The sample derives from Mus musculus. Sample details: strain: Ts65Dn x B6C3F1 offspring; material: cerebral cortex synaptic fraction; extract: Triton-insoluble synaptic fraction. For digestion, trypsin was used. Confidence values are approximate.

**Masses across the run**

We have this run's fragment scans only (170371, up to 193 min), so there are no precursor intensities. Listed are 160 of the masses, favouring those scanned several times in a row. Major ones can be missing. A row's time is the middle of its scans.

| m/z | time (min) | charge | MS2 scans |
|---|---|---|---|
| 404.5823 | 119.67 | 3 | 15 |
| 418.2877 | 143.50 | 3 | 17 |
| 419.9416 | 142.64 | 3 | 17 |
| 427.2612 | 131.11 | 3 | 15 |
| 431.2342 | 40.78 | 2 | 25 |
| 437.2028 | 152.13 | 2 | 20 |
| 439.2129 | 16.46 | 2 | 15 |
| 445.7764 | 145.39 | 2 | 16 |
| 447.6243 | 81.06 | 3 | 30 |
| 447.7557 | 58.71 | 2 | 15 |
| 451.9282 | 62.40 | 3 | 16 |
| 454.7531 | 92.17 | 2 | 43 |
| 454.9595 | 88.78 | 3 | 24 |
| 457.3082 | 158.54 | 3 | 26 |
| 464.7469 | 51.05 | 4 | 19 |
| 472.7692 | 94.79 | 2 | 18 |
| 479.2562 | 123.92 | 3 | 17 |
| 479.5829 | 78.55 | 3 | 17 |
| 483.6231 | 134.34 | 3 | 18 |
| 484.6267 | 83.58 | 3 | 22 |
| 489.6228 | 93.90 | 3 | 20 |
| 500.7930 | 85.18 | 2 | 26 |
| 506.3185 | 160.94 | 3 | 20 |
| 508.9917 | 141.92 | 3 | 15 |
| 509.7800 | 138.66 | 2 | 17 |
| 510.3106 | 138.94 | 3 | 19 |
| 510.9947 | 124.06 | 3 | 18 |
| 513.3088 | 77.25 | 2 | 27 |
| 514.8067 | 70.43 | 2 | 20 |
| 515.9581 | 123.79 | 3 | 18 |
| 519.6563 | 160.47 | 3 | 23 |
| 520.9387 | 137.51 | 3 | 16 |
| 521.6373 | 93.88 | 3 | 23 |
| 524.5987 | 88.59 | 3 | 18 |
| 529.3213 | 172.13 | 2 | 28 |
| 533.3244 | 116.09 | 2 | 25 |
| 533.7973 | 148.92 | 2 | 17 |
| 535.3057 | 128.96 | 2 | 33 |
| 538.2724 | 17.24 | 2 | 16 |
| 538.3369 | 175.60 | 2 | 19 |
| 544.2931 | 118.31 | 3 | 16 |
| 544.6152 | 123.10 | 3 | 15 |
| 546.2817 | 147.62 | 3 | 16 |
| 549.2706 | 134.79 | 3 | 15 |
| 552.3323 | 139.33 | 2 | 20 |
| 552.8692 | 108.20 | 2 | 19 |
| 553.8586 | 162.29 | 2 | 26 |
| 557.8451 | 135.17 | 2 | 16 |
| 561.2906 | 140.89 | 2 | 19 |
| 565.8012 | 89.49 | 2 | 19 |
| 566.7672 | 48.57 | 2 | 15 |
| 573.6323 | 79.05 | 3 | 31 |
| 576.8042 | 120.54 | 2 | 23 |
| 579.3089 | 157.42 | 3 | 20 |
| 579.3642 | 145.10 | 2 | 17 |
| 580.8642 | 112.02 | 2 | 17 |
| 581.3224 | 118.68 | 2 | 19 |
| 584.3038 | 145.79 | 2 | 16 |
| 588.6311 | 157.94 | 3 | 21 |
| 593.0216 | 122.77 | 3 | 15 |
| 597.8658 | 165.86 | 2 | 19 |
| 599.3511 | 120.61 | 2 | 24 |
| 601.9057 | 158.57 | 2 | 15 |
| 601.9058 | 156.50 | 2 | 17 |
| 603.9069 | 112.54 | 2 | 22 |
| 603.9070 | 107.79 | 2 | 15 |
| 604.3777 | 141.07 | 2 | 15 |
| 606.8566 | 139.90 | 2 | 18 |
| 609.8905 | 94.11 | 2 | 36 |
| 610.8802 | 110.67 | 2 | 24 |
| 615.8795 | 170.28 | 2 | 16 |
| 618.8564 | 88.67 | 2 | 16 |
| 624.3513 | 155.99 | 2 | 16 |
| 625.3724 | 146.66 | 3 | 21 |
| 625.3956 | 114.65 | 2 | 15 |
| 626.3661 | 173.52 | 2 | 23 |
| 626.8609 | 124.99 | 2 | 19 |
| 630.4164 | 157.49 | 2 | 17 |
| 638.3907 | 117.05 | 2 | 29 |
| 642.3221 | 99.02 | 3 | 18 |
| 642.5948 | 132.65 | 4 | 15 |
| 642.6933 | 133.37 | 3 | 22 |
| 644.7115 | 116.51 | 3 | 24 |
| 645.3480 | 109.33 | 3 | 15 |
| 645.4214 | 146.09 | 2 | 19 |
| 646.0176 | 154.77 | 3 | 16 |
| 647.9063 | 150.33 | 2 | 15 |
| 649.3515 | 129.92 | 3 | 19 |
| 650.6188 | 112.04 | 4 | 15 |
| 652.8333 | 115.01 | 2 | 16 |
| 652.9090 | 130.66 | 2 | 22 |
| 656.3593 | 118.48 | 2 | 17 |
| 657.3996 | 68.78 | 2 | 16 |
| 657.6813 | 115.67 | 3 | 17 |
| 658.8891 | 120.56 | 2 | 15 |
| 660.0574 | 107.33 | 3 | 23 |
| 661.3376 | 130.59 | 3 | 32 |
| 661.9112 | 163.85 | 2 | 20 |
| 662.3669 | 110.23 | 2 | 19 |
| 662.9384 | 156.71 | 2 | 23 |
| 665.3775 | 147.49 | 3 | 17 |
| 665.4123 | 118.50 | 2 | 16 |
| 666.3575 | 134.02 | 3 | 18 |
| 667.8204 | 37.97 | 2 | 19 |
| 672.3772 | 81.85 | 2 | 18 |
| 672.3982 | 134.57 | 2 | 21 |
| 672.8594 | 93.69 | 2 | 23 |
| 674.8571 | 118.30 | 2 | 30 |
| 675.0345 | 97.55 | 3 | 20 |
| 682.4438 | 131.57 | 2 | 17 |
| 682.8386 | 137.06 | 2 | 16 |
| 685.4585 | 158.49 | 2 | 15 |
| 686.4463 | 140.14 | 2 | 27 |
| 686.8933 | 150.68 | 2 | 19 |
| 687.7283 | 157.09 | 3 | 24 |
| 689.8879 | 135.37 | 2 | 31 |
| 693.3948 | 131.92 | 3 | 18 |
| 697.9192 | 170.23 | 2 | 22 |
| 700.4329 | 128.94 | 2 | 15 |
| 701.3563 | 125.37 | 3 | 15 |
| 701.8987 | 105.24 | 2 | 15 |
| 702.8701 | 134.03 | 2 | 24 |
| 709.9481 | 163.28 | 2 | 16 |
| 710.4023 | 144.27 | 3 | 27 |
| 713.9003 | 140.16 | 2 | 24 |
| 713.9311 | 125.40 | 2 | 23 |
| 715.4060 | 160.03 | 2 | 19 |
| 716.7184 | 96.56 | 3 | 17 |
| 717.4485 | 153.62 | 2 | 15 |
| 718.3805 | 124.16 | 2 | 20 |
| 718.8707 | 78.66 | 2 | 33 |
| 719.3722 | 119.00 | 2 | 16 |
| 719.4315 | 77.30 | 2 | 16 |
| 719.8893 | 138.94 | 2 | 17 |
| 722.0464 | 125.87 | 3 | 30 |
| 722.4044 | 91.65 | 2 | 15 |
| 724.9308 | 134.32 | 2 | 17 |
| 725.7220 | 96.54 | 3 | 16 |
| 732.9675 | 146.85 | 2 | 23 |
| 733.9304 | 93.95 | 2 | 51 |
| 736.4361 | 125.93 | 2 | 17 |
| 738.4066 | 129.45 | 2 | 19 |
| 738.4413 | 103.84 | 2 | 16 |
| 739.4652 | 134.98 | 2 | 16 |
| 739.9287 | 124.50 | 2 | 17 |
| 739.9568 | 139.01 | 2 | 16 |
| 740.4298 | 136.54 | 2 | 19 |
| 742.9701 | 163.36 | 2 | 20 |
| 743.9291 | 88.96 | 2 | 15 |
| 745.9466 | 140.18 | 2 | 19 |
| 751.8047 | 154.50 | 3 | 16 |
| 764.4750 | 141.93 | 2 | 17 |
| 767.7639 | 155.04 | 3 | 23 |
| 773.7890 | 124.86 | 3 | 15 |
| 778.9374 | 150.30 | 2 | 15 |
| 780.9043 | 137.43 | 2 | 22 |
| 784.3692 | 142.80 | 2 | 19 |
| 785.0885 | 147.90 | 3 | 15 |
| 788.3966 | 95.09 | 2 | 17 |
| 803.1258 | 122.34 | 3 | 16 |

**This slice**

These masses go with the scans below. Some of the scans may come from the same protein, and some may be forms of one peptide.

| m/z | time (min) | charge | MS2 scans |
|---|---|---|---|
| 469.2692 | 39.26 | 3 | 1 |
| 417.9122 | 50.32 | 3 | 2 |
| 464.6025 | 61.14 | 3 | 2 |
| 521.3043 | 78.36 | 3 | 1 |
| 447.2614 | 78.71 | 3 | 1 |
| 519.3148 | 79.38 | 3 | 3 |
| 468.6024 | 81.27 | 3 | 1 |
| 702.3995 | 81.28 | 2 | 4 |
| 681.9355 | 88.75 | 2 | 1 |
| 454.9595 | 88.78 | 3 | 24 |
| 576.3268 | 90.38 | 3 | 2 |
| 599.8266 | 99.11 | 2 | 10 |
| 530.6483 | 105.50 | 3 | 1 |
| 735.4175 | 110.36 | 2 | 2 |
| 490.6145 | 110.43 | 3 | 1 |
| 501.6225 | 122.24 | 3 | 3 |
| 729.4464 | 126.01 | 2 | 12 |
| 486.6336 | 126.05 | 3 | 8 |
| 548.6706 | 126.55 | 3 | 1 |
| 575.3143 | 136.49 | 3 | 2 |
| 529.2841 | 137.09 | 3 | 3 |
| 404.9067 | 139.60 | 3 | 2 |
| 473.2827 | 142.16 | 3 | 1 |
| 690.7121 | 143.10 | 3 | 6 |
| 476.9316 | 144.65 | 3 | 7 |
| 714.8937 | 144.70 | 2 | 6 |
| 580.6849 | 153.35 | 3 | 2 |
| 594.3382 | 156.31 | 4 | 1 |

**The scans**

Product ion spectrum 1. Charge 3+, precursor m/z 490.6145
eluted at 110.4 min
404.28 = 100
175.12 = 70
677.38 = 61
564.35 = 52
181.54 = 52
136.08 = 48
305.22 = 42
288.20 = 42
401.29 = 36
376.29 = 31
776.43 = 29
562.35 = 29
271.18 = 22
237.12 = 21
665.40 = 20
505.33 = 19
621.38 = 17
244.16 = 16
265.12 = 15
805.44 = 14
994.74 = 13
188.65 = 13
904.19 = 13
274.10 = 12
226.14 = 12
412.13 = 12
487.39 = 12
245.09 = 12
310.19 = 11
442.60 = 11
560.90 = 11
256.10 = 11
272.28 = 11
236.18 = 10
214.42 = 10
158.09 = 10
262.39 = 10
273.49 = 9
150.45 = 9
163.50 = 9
Ranked matches:
* (tmtpro)-VTGDQTYLLR | 0.99
Peak annotations: immonium Y 136.08, y1-NH3 158.09, y1 175.12, internal TY-CO 237.12, internal TGD-H2O 256.10, internal TY 265.12, y2-NH3 271.18, internal TGD 274.10, y2 288.20, cleaved tag 305.22, a1 376.29, y3 401.29, b1 404.28, b2 505.33, b3 562.35, y4 564.35, y5 665.40, b4 677.38, y6-NH3 776.43, b5 805.44

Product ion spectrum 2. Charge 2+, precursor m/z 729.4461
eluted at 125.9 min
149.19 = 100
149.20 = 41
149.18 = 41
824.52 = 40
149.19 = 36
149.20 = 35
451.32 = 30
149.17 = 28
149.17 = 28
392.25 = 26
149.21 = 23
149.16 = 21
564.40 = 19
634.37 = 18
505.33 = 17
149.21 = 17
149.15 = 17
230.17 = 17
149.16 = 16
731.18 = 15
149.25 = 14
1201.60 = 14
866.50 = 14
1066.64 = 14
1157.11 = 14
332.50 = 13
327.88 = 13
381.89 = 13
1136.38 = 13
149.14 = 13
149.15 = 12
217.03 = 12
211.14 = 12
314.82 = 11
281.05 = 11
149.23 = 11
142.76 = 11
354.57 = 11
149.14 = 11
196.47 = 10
Ranked matches:
* (tmtpro)-SIEPYLK(tmtpro) | 0.98
Peak annotations: b1 392.25, y1 451.32, b2 505.33, y2 564.40, b3 634.37, y4 824.52, y6 1066.64

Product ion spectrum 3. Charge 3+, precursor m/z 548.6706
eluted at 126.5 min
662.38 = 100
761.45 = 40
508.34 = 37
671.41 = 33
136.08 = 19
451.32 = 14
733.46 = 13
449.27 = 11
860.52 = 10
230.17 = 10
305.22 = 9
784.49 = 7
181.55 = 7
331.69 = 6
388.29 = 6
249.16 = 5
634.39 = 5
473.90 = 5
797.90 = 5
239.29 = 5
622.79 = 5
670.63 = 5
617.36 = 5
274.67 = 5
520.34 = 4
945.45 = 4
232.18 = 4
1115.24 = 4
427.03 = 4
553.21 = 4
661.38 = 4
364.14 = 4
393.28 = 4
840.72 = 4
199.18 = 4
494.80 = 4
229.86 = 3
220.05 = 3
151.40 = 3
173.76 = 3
Ranked matches:
* (tmtpro)-GSVNVVIYGK(tmtpro) | 0.99
Peak annotations: immonium Y 136.08, cleaved tag 305.22, b2 449.27, y1 451.32, y2 508.34, a3 520.34, a4 634.39, b4 662.38, y3 671.41, a5 733.46, b5 761.45, y4 784.49, b6 860.52

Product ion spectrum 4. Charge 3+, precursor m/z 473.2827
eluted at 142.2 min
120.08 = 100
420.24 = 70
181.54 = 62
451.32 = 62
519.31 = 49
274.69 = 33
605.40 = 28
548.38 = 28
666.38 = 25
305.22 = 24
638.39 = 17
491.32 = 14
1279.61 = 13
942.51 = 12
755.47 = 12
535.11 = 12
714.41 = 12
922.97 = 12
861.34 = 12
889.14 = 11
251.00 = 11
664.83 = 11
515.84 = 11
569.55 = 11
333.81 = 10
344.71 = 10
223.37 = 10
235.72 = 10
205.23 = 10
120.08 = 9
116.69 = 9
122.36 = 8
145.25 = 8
Ranked matches:
* (tmtpro)-DVFFGPK(tmtpro) | 0.99
Peak annotations: immonium F 120.08, y2++ 274.69, cleaved tag 305.22, b1 420.24, y1 451.32, a2 491.32, b2 519.31, y2 548.38, y3 605.40, a3 638.39, b3 666.38

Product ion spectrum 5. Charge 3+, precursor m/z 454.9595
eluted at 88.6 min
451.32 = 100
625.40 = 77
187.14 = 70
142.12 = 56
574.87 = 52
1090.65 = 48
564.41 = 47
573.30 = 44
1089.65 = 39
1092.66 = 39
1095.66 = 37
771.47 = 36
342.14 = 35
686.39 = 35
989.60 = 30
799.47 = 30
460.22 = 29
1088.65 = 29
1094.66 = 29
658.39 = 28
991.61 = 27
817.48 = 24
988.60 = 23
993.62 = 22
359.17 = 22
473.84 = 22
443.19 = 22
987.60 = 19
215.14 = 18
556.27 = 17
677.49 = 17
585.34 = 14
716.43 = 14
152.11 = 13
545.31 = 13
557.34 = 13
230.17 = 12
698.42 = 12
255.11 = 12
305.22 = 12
Ranked matches:
* ITSDRLLIK(tmtpro) | 0.99
Peak annotations: a2 187.14, b2 215.14, cleaved tag 305.22, internal SDR 359.17, y1 451.32, internal TSDR 460.22, y5++ 473.84, a5 545.31, b5-NH3 556.27, y2 564.41, b5 573.30, y7++ 574.87, y8++ 625.40, a6 658.39, y3 677.49, b6 686.39, a7 771.47, b7 799.47

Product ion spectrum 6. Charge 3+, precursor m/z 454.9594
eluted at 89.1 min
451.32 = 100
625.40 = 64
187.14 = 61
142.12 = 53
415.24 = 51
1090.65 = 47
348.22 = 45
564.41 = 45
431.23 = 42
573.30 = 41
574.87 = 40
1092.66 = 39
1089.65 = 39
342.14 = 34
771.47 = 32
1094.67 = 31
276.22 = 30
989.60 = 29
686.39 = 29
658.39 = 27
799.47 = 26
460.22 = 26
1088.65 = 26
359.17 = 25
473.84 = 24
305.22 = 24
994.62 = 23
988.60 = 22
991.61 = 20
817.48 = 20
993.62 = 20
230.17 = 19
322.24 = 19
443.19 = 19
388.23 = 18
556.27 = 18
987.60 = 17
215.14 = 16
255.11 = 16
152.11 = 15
Same precursor as scan 5 and at about the same time. Recurring here: that scan's b5, b6, b7, y1, y2, y5++, y7++ and y8++.
Ranked matches:
* ITSDRLLIK(tmtpro) | 0.99
Peak annotations: a2 187.14, b2 215.14, cleaved tag 305.22, internal SDR 359.17, y1 451.32, internal TSDR 460.22, y5++ 473.84, b5-NH3 556.27, y2 564.41, b5 573.30, y7++ 574.87, y8++ 625.40, a6 658.39, b6 686.39, a7 771.47, b7 799.47

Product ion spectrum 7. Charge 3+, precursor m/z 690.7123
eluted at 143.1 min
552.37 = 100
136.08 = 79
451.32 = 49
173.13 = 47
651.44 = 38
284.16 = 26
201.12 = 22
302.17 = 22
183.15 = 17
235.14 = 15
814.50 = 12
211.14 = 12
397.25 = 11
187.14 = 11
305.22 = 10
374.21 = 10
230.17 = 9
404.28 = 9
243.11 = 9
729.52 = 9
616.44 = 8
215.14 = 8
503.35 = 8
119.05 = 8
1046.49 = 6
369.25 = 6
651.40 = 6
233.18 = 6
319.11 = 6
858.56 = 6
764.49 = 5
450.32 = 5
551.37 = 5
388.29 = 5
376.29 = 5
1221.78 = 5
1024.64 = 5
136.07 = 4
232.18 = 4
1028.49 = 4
Ranked matches:
* SITIANQTNCPLYVTK(tmtpro) | 0.90
Peak annotations: immonium Y 136.08, a2 173.13, internal PL-CO 183.15, internal IT-CO 187.14, b2 201.12, internal PL 211.14, internal IT 215.14, internal NQ 243.11, b3-H2O 284.16, b3 302.17, cleaved tag 305.22, internal TNC 319.11, internal PLY 374.21, b4-H2O 397.25, y1 451.32, y2 552.37, y3 651.44, y4 814.50, y6 1024.64, b10-H2O 1028.49, b10 1046.49

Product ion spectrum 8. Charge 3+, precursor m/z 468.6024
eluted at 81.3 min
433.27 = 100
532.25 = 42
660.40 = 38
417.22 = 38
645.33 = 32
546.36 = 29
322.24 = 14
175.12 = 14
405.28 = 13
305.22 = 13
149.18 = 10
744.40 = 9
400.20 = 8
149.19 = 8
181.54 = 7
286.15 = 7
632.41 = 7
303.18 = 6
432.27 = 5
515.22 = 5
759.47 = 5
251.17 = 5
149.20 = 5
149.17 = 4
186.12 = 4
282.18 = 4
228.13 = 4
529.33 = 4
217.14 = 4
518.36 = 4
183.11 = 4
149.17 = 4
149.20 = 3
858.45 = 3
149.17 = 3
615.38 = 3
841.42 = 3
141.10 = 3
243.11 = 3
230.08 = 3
Ranked matches:
* (tmtpro)-QLNVIDNQR | 0.99
Peak annotations: y1 175.12, internal LN 228.13, internal DN 230.08, internal NQ 243.11, y2-NH3 286.15, y2 303.18, cleaved tag 305.22, y3-NH3 400.20, a1 405.28, y3 417.22, b1 433.27, y4-NH3 515.22, a2 518.36, b2-NH3 529.33, y4 532.25, b2 546.36, a3 632.41, y5 645.33, b3 660.40, y6 744.40, b4 759.47, y7-NH3 841.42, y7 858.45

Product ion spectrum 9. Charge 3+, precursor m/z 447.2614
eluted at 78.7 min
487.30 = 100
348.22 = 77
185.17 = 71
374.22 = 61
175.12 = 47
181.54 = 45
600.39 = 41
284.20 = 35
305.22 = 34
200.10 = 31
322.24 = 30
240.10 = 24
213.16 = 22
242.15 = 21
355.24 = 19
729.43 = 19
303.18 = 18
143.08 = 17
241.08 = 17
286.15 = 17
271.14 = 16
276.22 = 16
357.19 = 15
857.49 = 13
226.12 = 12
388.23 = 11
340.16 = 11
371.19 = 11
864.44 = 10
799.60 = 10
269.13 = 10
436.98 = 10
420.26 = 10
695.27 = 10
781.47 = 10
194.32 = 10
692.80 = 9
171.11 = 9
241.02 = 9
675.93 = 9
Ranked matches:
* IVAAQQELLAQR | 0.99
Peak annotations: internal AA 143.08, internal VA 171.11, y1 175.12, a2 185.17, internal AQ 200.10, b2 213.16, internal VAA 242.15, internal AAQ 271.14, b3 284.20, y2-NH3 286.15, y2 303.18, b4 355.24, y3-NH3 357.19, internal QEL 371.19, y3 374.22, y4 487.30, y5 600.39, y6 729.43, y7 857.49

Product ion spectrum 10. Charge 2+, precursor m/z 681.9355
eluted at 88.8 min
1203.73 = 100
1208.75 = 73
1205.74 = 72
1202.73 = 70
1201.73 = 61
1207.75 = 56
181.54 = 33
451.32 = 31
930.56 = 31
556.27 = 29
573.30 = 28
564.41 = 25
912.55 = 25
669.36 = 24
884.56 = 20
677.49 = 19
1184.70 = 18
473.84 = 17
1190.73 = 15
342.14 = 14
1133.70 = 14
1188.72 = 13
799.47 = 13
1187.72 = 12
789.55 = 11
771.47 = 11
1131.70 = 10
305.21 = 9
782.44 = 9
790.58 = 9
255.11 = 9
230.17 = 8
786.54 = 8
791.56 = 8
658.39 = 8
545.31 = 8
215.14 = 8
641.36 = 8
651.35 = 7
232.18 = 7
Same neutral mass as scan 6, in a different charge state and at about the same time. The peaks in common include scan 6's b2, b5, b7, y1, y2 and y5++.
Ranked matches:
* ITSDRLLIK(tmtpro) | 0.99
Peak annotations: b2 215.14, cleaved tag 305.21, y1 451.32, y5++ 473.84, a5 545.31, b5-NH3 556.27, y2 564.41, b5 573.30, b6-NH3 669.36, y3 677.49, a7 771.47, b7-NH3 782.44, y4 790.58, b7 799.47, a8 884.56, b8 912.55

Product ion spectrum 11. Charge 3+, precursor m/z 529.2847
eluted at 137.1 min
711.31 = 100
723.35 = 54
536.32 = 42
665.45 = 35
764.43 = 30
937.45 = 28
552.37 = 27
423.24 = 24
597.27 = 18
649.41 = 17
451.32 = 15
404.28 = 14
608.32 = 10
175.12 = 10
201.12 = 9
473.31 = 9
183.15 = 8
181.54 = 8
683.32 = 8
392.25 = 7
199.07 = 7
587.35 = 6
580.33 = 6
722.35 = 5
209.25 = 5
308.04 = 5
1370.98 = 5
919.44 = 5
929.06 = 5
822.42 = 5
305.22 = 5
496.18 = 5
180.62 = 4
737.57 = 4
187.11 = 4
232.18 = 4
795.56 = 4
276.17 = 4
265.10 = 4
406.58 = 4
Ranked matches:
* (tmtpro)-SSEDVDIIFTR | 0.99
Peak annotations: y1 175.12, y2 276.17, cleaved tag 305.22, b1 392.25, y3 423.24, y4 536.32, a3 580.33, b3 608.32, y5 649.41, b4 723.35, y6 764.43, b5 822.42, b6-H2O 919.44, b6 937.45

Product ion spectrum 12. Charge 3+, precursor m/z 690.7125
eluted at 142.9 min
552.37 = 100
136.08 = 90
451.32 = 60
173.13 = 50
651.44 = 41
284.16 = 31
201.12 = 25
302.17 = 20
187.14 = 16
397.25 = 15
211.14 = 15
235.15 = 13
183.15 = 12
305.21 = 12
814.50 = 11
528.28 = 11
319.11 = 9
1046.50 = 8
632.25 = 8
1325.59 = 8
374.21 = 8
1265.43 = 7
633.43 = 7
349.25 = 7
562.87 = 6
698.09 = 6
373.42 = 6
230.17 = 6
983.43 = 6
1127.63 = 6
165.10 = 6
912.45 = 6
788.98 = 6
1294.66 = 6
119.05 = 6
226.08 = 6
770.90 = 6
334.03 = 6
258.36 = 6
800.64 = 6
The same precursor as scan 7 and at about the same time. Recurring here: scan 7's b2, b3, b10, y1, y2, y3 and y4.
Ranked matches:
* SITIANQTNCPLYVTK(tmtpro) | 0.99
Peak annotations: immonium Y 136.08, a2 173.13, internal PL-CO 183.15, b2 201.12, internal PL 211.14, b3-H2O 284.16, b3 302.17, cleaved tag 305.21, internal TNC 319.11, internal PLY 374.21, b4-H2O 397.25, y1 451.32, y2 552.37, y3-H2O 633.43, y3 651.44, y4 814.50, b10 1046.50

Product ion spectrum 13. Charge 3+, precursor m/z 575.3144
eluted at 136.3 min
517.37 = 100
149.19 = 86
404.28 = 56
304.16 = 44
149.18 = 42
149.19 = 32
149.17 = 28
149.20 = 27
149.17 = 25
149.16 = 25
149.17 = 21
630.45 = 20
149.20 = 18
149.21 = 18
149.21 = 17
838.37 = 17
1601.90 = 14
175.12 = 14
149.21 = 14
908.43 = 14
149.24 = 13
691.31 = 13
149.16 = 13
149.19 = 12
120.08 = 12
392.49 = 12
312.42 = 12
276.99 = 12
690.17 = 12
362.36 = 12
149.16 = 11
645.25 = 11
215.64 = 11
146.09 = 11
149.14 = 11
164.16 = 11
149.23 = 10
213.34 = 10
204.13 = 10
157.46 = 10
Ranked matches:
* (tmtpro)-VLLQQFNTGDER | 0.99
Peak annotations: immonium F 120.08, y1 175.12, y2 304.16, b1 404.28, b2 517.37, b3 630.45, y6 691.31, y7 838.37

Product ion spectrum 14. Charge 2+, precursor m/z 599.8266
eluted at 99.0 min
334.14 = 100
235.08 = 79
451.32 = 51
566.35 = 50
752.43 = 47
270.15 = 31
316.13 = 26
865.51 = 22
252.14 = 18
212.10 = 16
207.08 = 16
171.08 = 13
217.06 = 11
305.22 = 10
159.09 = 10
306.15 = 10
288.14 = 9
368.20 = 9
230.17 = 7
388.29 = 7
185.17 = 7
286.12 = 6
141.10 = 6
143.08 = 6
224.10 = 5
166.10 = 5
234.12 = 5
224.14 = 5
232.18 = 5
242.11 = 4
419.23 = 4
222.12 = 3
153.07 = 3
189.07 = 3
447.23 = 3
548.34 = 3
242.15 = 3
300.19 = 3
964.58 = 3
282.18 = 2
Ranked matches:
* M(ox)SVIWDK(tmtpro) | 0.99
Peak annotations: immonium W 159.09, b2-CH4SO 171.08, a2 207.08, b2-H2O 217.06, b2 235.08, b3-CH4SO 270.15, internal SVI-H2O 282.18, internal SVI 300.19, cleaved tag 305.22, a3 306.15, b3-H2O 316.13, b3 334.14, a4 419.23, b4 447.23, y1 451.32, y2-H2O 548.34, y2 566.35, y3 752.43, y4 865.51, y5 964.58

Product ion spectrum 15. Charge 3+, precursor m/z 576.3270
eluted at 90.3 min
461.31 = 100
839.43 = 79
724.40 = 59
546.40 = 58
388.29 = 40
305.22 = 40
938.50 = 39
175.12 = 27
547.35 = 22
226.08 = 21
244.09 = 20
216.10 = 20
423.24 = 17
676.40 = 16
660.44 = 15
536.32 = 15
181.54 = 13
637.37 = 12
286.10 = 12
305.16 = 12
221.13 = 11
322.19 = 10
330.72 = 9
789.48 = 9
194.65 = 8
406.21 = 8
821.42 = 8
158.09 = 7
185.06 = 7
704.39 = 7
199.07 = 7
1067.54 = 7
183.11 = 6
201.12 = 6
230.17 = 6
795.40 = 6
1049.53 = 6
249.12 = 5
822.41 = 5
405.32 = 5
Ranked matches:
* IK(tmtpro)NEVDSTLTFR | 0.99
Peak annotations: y1-NH3 158.09, y1 175.12, internal NE-CO 216.10, internal TF-CO 221.13, internal NE-H2O 226.08, internal NE 244.09, internal TF 249.12, y2-NH3 305.16, cleaved tag 305.22, y2 322.19, b3++ 330.72, y3-NH3 406.21, y3 423.24, y4 536.32, b2 546.40, internal K(tmtpro)N 547.35, y5 637.37, b3 660.44, internal K(tmtpro)NE 676.40, y6 724.40, b4 789.48, y7-H2O 821.42, y7 839.43, y8 938.50, y9-H2O 1049.53, y9 1067.54

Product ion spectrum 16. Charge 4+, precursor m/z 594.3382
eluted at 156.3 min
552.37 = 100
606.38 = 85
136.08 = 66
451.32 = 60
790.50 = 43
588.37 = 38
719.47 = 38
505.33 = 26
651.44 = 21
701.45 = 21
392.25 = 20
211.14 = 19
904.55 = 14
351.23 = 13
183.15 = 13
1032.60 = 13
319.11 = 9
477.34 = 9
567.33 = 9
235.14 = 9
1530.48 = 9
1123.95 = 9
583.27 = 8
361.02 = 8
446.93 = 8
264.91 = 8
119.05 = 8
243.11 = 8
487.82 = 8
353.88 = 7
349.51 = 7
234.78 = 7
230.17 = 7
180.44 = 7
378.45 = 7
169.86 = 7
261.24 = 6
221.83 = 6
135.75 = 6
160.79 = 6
Relative to scan 12, this peptide measures about 304.21 Da heavier. The peaks in common include scan 12's y1, y2 and y3. Shifted by that mass: scan 12's b2 to 505.33, b3 to 606.38.
Ranked matches:
* (tmtpro)-SITIANQTNCPLYVTK(tmtpro) | 0.99
Peak annotations: immonium Y 136.08, internal PL-CO 183.15, internal PL 211.14, internal NQ 243.11, internal TNC 319.11, b1 392.25, y1 451.32, a2 477.34, b2 505.33, y2 552.37, b3-H2O 588.37, b3 606.38, y3 651.44, b4-H2O 701.45, b4 719.47, b5 790.50, b6 904.55, b7 1032.60

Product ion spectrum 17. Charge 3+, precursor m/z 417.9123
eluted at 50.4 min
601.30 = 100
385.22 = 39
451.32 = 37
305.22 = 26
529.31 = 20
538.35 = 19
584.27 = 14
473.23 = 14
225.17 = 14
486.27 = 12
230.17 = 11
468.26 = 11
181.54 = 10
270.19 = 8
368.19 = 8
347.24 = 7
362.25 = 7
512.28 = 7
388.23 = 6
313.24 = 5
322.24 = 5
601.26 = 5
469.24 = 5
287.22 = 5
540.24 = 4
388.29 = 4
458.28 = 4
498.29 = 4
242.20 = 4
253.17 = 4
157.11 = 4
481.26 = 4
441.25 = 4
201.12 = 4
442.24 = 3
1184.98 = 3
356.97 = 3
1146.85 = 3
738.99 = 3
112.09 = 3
Ranked matches:
* RIDTDLSK(tmtpro) | 0.99
Peak annotations: immonium R-NH3 112.09, internal LS 201.12, a2 242.20, b2-NH3 253.17, b2 270.19, cleaved tag 305.22, b3-NH3 368.19, b3 385.22, y1 451.32, a4 458.28, b4-H2O 468.26, b4-NH3 469.24, b4 486.27, y2 538.35, b5-NH3 584.27, b5 601.30

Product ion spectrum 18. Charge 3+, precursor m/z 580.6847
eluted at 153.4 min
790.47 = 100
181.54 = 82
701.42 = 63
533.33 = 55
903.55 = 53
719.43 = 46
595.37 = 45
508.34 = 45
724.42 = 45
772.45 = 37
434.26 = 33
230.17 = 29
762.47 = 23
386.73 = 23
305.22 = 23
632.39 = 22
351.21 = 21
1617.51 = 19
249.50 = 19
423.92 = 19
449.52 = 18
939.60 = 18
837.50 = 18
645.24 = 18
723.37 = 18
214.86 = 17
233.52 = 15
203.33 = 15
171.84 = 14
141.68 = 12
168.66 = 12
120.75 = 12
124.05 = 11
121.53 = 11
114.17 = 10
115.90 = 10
Ranked matches:
* (tmtpro)-EVVSAIIESGK(tmtpro) | 0.99
Peak annotations: cleaved tag 305.22, b1 434.26, y2 508.34, b2 533.33, y3 595.37, b3 632.39, b4-H2O 701.42, b4 719.43, y4 724.42, a5 762.47, b5-H2O 772.45, b5 790.47, y5 837.50, b6 903.55

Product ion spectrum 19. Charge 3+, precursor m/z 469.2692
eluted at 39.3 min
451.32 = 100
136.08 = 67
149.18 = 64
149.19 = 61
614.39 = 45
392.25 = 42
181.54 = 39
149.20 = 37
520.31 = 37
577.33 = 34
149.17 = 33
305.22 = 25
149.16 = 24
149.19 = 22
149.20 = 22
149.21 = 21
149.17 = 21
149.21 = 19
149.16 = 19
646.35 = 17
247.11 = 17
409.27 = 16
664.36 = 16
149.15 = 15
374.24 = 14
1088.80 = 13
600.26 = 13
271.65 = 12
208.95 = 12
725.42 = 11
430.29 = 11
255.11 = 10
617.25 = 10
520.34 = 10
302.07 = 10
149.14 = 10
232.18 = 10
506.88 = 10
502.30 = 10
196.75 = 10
Ranked matches:
* (tmtpro)-SQGSYQK(tmtpro) | 0.70
* (tmtpro)-SQGSQYK(tmtpro) | 0.25
Two adjacent residues could be the other way round.
Peak annotations for the first candidate: immonium Y 136.08, cleaved tag 305.22, b1 392.25, y1 451.32, b2-H2O 502.30, b2 520.31, b3 577.33, b4-H2O 646.35, b4 664.36, y3-NH3 725.42

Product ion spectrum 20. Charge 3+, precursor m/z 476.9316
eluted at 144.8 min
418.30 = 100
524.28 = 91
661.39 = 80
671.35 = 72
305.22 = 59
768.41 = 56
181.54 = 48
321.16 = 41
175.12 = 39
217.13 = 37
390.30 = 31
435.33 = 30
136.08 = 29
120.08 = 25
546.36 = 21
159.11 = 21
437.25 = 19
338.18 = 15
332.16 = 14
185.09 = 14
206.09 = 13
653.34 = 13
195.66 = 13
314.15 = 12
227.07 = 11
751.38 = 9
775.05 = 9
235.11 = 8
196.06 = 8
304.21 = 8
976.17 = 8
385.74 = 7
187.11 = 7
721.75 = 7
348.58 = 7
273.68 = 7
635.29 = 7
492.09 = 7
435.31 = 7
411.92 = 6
Ranked matches:
* (tmtpro)-LQDPFSVYR | 0.99
Peak annotations: immonium F 120.08, immonium Y 136.08, internal SV-CO 159.11, y1 175.12, internal SV 187.11, internal FS 235.11, cleaved tag 305.22, internal PFS-H2O 314.15, y2-NH3 321.16, internal PFS 332.16, y2 338.18, a1 390.30, b1 418.30, y3 437.25, y4 524.28, b2 546.36, y5-H2O 653.34, b3 661.39, y5 671.35, y6-NH3 751.38, y6 768.41

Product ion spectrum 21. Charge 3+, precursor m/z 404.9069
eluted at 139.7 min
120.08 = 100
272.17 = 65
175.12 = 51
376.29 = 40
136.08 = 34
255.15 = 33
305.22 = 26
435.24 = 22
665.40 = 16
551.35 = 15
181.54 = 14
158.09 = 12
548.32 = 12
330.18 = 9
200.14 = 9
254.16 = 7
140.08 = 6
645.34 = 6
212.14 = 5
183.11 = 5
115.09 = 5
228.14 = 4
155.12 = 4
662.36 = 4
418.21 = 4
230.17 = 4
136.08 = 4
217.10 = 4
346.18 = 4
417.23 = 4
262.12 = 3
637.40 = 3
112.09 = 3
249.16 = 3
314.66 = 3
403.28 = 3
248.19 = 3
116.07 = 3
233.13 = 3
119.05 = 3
Ranked matches:
* (tmtpro)-VFNLYPR | 0.99
Peak annotations: immonium R-NH3 112.09, immonium F 120.08, immonium Y 136.08, y1-NH3 158.09, y1 175.12, internal NL-CO 200.14, internal NL 228.14, y2-H2O 254.16, y2-NH3 255.15, internal FN 262.12, y2 272.17, cleaved tag 305.22, a1 376.29, y3-H2O 417.23, y3-NH3 418.21, y3 435.24, y4 548.32, b2 551.35, a3 637.40, y5-NH3 645.34, y5 662.36, b3 665.40

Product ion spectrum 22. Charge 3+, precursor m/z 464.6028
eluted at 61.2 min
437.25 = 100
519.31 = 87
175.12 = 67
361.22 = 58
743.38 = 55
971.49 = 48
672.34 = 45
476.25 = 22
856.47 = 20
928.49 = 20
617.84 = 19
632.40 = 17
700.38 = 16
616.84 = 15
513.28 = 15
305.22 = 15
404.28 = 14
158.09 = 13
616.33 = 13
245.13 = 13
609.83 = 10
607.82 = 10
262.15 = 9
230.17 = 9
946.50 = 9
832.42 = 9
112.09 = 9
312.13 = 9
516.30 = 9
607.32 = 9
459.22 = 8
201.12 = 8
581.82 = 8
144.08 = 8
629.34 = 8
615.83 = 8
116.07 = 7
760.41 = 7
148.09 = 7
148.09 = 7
Ranked matches:
* (tmtpro)-VDIAGRDVSR | 0.99
Peak annotations: immonium R-NH3 112.09, y1-NH3 158.09, y1 175.12, y2-NH3 245.13, y2 262.15, cleaved tag 305.22, y3 361.22, b1 404.28, y8++ 437.25, y4-NH3 459.22, y4 476.25, b7++ 516.30, b2 519.31, b3 632.40, y6-NH3 672.34, y7-NH3 743.38, y7 760.41, y8-NH3 856.47, y9-NH3 971.49

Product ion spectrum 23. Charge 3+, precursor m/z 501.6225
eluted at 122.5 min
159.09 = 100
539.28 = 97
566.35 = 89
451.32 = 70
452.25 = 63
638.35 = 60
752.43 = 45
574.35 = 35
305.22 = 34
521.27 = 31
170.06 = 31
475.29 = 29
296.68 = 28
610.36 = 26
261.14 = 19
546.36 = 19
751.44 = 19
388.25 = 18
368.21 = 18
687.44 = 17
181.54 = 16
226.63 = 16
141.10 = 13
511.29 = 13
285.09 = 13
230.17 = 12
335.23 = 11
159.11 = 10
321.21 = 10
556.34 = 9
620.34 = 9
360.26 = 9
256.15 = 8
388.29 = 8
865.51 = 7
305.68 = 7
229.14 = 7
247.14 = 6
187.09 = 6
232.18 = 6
Relative to scan 14, this peptide measures about 304.21 Da heavier. The peaks in common include that scan's y1, y2, y3 and y4. Moved by the same mass: that scan's b2 to 539.28, b3 to 638.35, b4 to 751.44.
Ranked matches:
* (tmtpro)-M(ox)SVIWDK(tmtpro) | 0.99
Peak annotations: immonium W 159.09, cleaved tag 305.22, y3-NH3++ 368.21, y1 451.32, b1 452.25, b2-CH4SO 475.29, a2 511.29, b2-H2O 521.27, b2 539.28, y2 566.35, b3-CH4SO 574.35, a3 610.36, b3-H2O 620.34, b3 638.35, b4-CH4SO 687.44, b4 751.44, y3 752.43, y4 865.51

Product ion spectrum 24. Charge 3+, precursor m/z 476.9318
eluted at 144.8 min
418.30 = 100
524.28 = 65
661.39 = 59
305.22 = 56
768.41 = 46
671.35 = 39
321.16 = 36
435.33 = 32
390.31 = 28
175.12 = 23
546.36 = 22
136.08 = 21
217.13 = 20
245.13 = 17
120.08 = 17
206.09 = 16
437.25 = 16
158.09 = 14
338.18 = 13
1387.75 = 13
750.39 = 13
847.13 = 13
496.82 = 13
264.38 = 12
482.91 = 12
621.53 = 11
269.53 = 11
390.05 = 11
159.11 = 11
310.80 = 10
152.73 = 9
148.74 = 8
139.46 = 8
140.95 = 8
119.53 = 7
Same precursor as scan 20 and at about the same time. The peaks in common include that scan's b2, b3, y1, y2, y3, y4, y5 and y6.
Ranked matches:
* (tmtpro)-LQDPFSVYR | 0.99
Peak annotations: immonium F 120.08, immonium Y 136.08, y1-NH3 158.09, y1 175.12, internal PF-CO 217.13, internal PF 245.13, cleaved tag 305.22, y2-NH3 321.16, y2 338.18, a1 390.31, b1 418.30, y3 437.25, y4 524.28, b2 546.36, b3 661.39, y5 671.35, y6-H2O 750.39, y6 768.41

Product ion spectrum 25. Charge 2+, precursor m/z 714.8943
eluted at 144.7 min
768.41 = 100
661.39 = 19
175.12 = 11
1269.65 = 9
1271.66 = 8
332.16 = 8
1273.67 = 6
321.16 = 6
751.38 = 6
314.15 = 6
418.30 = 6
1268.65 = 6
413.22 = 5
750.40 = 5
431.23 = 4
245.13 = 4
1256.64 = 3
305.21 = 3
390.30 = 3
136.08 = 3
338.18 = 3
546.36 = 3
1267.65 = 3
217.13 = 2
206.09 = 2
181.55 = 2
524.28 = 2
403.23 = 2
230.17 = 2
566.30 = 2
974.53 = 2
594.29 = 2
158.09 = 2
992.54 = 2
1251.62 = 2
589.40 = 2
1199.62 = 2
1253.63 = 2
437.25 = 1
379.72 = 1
Same neutral mass as scan 24, at another charge and at about the same time. The peaks in common include scan 24's b1, b2, b3, y1, y2, y3, y4 and y6.
Ranked matches:
* (tmtpro)-LQDPFSVYR | 0.99
Peak annotations: immonium Y 136.08, y1-NH3 158.09, y1 175.12, internal PF-CO 217.13, internal PF 245.13, cleaved tag 305.21, internal PFS-H2O 314.15, y2-NH3 321.16, internal PFS 332.16, y2 338.18, a1 390.30, b1 418.30, internal PFSV 431.23, y3 437.25, y4 524.28, b2 546.36, internal PFSVY 594.29, b3 661.39, y6-H2O 750.40, y6-NH3 751.38, y6 768.41, b6-H2O 974.53, b6 992.54

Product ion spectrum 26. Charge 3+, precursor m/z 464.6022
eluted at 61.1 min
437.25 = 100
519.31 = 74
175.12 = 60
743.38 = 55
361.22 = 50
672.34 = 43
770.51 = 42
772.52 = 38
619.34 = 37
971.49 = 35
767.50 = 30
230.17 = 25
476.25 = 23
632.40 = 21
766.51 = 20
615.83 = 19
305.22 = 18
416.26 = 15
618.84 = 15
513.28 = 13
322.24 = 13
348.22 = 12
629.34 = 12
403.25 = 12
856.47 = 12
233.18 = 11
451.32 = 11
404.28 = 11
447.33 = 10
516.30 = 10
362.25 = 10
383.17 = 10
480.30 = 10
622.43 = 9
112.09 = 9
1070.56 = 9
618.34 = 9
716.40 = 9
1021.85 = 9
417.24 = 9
Same precursor as scan 22 and at about the same time. Recurring here: scan 22's b1, b2, b3, b7++, y1, y3, y4 and y8++.
Ranked matches:
* (tmtpro)-VDIAGRDVSR | 0.99
Peak annotations: immonium R-NH3 112.09, y1 175.12, cleaved tag 305.22, y3 361.22, b1 404.28, y8++ 437.25, y4 476.25, b7++ 516.30, b2 519.31, b3 632.40, y6-NH3 672.34, y7-NH3 743.38, y8-NH3 856.47, y9-NH3 971.49

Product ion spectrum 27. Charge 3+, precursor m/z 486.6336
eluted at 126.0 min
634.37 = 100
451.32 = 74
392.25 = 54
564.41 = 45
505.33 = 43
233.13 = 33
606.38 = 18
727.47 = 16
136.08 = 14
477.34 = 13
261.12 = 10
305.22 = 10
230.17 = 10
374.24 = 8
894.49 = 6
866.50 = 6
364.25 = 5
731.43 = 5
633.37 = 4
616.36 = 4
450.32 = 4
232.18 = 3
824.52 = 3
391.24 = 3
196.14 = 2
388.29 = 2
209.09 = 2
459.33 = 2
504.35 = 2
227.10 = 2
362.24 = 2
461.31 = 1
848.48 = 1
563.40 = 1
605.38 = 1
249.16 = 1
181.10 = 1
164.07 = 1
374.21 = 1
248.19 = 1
Same neutral mass as scan 2, in a different charge state and at about the same time. Shared peaks include that scan's b1, b2, b3, y1, y2 and y4.
Ranked matches:
* (tmtpro)-SIEPYLK(tmtpro) | 0.99
Peak annotations: immonium Y 136.08, internal EP-H2O 209.09, internal EP 227.10, internal PY-CO 233.13, internal PY 261.12, cleaved tag 305.22, a1 364.25, internal PYL 374.21, b1 392.25, y1 451.32, a2 477.34, b2 505.33, y2 564.41, a3 606.38, b3-H2O 616.36, b3 634.37, y3 727.47, b4 731.43, y4 824.52, a5 866.50, b5 894.49

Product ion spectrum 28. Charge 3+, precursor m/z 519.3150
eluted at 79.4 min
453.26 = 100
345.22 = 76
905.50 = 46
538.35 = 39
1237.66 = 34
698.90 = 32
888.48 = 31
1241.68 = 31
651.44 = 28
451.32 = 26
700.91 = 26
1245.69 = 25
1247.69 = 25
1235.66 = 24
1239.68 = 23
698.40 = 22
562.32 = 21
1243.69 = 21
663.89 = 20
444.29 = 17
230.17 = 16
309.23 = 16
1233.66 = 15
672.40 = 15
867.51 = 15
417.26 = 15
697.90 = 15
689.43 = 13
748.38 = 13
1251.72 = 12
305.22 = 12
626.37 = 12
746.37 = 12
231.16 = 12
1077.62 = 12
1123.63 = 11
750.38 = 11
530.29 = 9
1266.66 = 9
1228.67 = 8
Relative to scan 17, this peptide measures about 304.21 Da heavier. Shared peaks include that scan's y1 and y2. Shifted by that mass: scan 17's b3 to 689.43, b5 to 905.50.
Ranked matches:
* (tmtpro)-RIDTDLSK(tmtpro) | 0.99
Peak annotations: b1++ 231.16, cleaved tag 305.22, b3++ 345.22, y1 451.32, b5++ 453.26, y2 538.35, y3 651.44, b3-NH3 672.40, b3 689.43, y5 867.51, b5-NH3 888.48, b5 905.50

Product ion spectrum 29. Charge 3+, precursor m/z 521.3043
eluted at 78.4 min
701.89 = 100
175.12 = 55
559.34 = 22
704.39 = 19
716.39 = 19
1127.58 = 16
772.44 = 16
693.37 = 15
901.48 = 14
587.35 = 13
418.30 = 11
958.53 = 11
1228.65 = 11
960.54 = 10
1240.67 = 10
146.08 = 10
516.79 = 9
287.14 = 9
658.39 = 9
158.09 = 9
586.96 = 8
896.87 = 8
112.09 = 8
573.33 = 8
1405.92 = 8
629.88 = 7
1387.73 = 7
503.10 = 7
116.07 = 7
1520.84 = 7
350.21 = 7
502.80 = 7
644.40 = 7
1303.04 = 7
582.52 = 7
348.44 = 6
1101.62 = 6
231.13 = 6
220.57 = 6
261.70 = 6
Ranked matches:
* (tmtpro)-LSRENAGLLER | 0.99
Peak annotations: immonium R-NH3 112.09, y1-NH3 158.09, y1 175.12, y2-NH3 287.14, b1 418.30, b7++ 516.79, b8++ 573.33, y5 587.35, b9++ 629.88, b3-NH3 644.40, y6 658.39, y7 772.44, y8 901.48, b6-NH3 958.53, y10-NH3 1127.58

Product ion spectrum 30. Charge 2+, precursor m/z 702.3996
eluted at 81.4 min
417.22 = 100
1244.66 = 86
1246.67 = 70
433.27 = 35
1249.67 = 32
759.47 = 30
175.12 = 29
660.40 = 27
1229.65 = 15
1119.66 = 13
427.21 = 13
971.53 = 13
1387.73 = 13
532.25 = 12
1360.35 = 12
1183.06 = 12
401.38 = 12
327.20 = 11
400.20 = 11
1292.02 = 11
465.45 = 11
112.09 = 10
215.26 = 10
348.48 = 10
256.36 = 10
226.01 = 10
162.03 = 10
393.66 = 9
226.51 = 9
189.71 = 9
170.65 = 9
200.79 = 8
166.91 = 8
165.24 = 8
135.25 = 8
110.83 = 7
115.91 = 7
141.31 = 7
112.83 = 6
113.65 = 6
Same neutral mass as scan 8, in a different charge state and at about the same time. The peaks in common include scan 8's b1, b3, b4, y1, y3 and y4.
Ranked matches:
* (tmtpro)-QLNVIDNQR | 0.99
Peak annotations: immonium R-NH3 112.09, y1 175.12, internal LNV 327.20, y3-NH3 400.20, y3 417.22, b1 433.27, y4 532.25, b3 660.40, b4 759.47, y8 971.53

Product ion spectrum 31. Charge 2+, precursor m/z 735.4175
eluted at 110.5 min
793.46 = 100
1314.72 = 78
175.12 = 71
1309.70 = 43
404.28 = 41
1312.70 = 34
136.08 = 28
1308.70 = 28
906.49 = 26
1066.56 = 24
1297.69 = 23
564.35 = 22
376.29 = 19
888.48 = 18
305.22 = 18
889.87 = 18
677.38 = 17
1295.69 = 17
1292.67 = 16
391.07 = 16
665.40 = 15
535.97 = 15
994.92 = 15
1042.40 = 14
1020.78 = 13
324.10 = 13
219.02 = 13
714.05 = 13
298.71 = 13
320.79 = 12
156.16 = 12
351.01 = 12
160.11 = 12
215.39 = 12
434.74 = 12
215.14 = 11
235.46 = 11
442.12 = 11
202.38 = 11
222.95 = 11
The same neutral mass as scan 1, in a different charge state and at about the same time. Recurring here: that scan's b1, b4, y1, y4 and y5.
Ranked matches:
* (tmtpro)-VTGDQTYLLR | 0.99
Peak annotations: immonium Y 136.08, y1 175.12, cleaved tag 305.22, a1 376.29, b1 404.28, y4 564.35, y5 665.40, b4 677.38, y6 793.46, b6-H2O 888.48, b6 906.49, y9 1066.56

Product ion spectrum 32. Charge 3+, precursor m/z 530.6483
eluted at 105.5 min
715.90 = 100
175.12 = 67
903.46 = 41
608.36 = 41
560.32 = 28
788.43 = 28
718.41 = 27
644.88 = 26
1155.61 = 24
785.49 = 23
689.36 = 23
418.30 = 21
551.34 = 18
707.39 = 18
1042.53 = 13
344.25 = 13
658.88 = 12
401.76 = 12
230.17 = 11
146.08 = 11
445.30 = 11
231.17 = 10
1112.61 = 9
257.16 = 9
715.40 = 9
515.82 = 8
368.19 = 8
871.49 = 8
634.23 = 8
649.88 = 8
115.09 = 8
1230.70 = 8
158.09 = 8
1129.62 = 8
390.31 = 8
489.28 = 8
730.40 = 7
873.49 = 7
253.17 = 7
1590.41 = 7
Ranked matches:
* (tmtpro)-ILRDVEANTVR | 0.99
Peak annotations: y1-NH3 158.09, y1 175.12, y2-NH3 257.16, b3++ 344.25, a1 390.31, b4++ 401.76, b1 418.30, y4 489.28, b6++ 515.82, b7++ 551.34, y5 560.32, b8++ 608.36, b9-H2O++ 649.88, b9++ 658.88, y6 689.36, b4-NH3 785.49, y7 788.43, y8 903.46, y9-NH3 1042.53, y10-NH3 1155.61

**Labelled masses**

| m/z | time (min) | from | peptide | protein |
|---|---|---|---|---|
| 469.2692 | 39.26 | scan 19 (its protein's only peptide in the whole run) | (tmtpro)-SQGSYQK(tmtpro) (uncertain) | Sh3bp1, if the peptide is right (rests on one peptide) |
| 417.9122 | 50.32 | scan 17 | RIDTDLSK(tmtpro) | Sdhb |
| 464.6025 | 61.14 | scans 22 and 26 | (tmtpro)-VDIAGRDVSR | Actr1b |
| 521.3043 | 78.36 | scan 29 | (tmtpro)-LSRENAGLLER | Iqsec1 |
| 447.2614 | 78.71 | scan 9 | IVAAQQELLAQR | Iqsec1 |
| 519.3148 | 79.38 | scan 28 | (tmtpro)-RIDTDLSK(tmtpro) | Sdhb |
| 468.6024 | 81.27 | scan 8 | (tmtpro)-QLNVIDNQR | Rapgef4 |
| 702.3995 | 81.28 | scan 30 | (tmtpro)-QLNVIDNQR | Rapgef4 |
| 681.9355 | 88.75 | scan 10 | ITSDRLLIK(tmtpro) | Dpysl2 (or a close relative) |
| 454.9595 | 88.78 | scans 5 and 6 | ITSDRLLIK(tmtpro) | Dpysl2 (or a close relative) |
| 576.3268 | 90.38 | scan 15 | IK(tmtpro)NEVDSTLTFR | Sdhb |
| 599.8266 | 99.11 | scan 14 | M(ox)SVIWDK(tmtpro) | Dpysl2 (or a close relative) |
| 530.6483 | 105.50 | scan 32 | (tmtpro)-ILRDVEANTVR | Rapgef4 |
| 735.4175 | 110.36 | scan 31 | (tmtpro)-VTGDQTYLLR | Lancl2 |
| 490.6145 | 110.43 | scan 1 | (tmtpro)-VTGDQTYLLR | Lancl2 |
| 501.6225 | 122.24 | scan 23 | (tmtpro)-M(ox)SVIWDK(tmtpro) | Dpysl2 (or a close relative) |
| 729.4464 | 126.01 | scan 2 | (tmtpro)-SIEPYLK(tmtpro) | Sdhb |
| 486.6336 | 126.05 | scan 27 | (tmtpro)-SIEPYLK(tmtpro) | Sdhb |
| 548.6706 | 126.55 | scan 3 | (tmtpro)-GSVNVVIYGK(tmtpro) | Rapgef4 |
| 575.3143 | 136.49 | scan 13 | (tmtpro)-VLLQQFNTGDER | Rapgef4 |
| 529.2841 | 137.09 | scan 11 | (tmtpro)-SSEDVDIIFTR | Rapgef4 |
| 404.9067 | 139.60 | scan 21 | (tmtpro)-VFNLYPR | Dpysl2 |
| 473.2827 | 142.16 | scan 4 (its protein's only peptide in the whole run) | (tmtpro)-DVFFGPK(tmtpro) | Scrg1 (rests on one peptide) |
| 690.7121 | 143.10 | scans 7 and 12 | SITIANQTNCPLYVTK(tmtpro) | Dpysl2 |
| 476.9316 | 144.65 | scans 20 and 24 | (tmtpro)-LQDPFSVYR | Sdhb |
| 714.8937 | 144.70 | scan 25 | (tmtpro)-LQDPFSVYR | Sdhb |
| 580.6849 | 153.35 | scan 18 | (tmtpro)-EVVSAIIESGK(tmtpro) | Lancl2 |
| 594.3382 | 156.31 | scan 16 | (tmtpro)-SITIANQTNCPLYVTK(tmtpro) | Dpysl2 |

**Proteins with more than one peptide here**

- Scans 1, 18 and 31: 2 peptides of LanC-like protein 2 (Lancl2, Q9JJK2). These scans cover residues 119-128 and 226-236 of its 450 residues.
- Scans 2, 15, 17, 20, 24, 25, 27 and 28: 4 peptides of Succinate dehydrogenase [ubiquinone] iron-sulfur subunit, mitochondrial (Sdhb, Q9CQA3). These scans cover residues 81-92, 118-125, 154-160 and 236-244 of its 282 residues.
- Scans 3, 8, 11, 13, 30 and 32: 5 peptides of Rap guanine nucleotide exchange factor 4 (Rapgef4, Q9EQZ6). These scans cover residues 27-37, 400-409, 456-466, 646-657 and 989-997 of its 1011 residues.
- Scans 5, 6, 7, 10, 12, 14, 16, 21 and 23: 4 peptides of Dihydropyrimidinase-related protein 2 (Dpysl2, O08553). These scans cover residues 12-20, 239-254, 362-368 and 391-397 of its 572 residues. 2 of the peptides could also come from a close relative.
- Scans 9 and 29: 2 peptides of IQ motif and Sec7 domain 1 (Iqsec1, A0A1D5RM83). These scans cover residues 21-32 and 46-56 of its 1051 residues.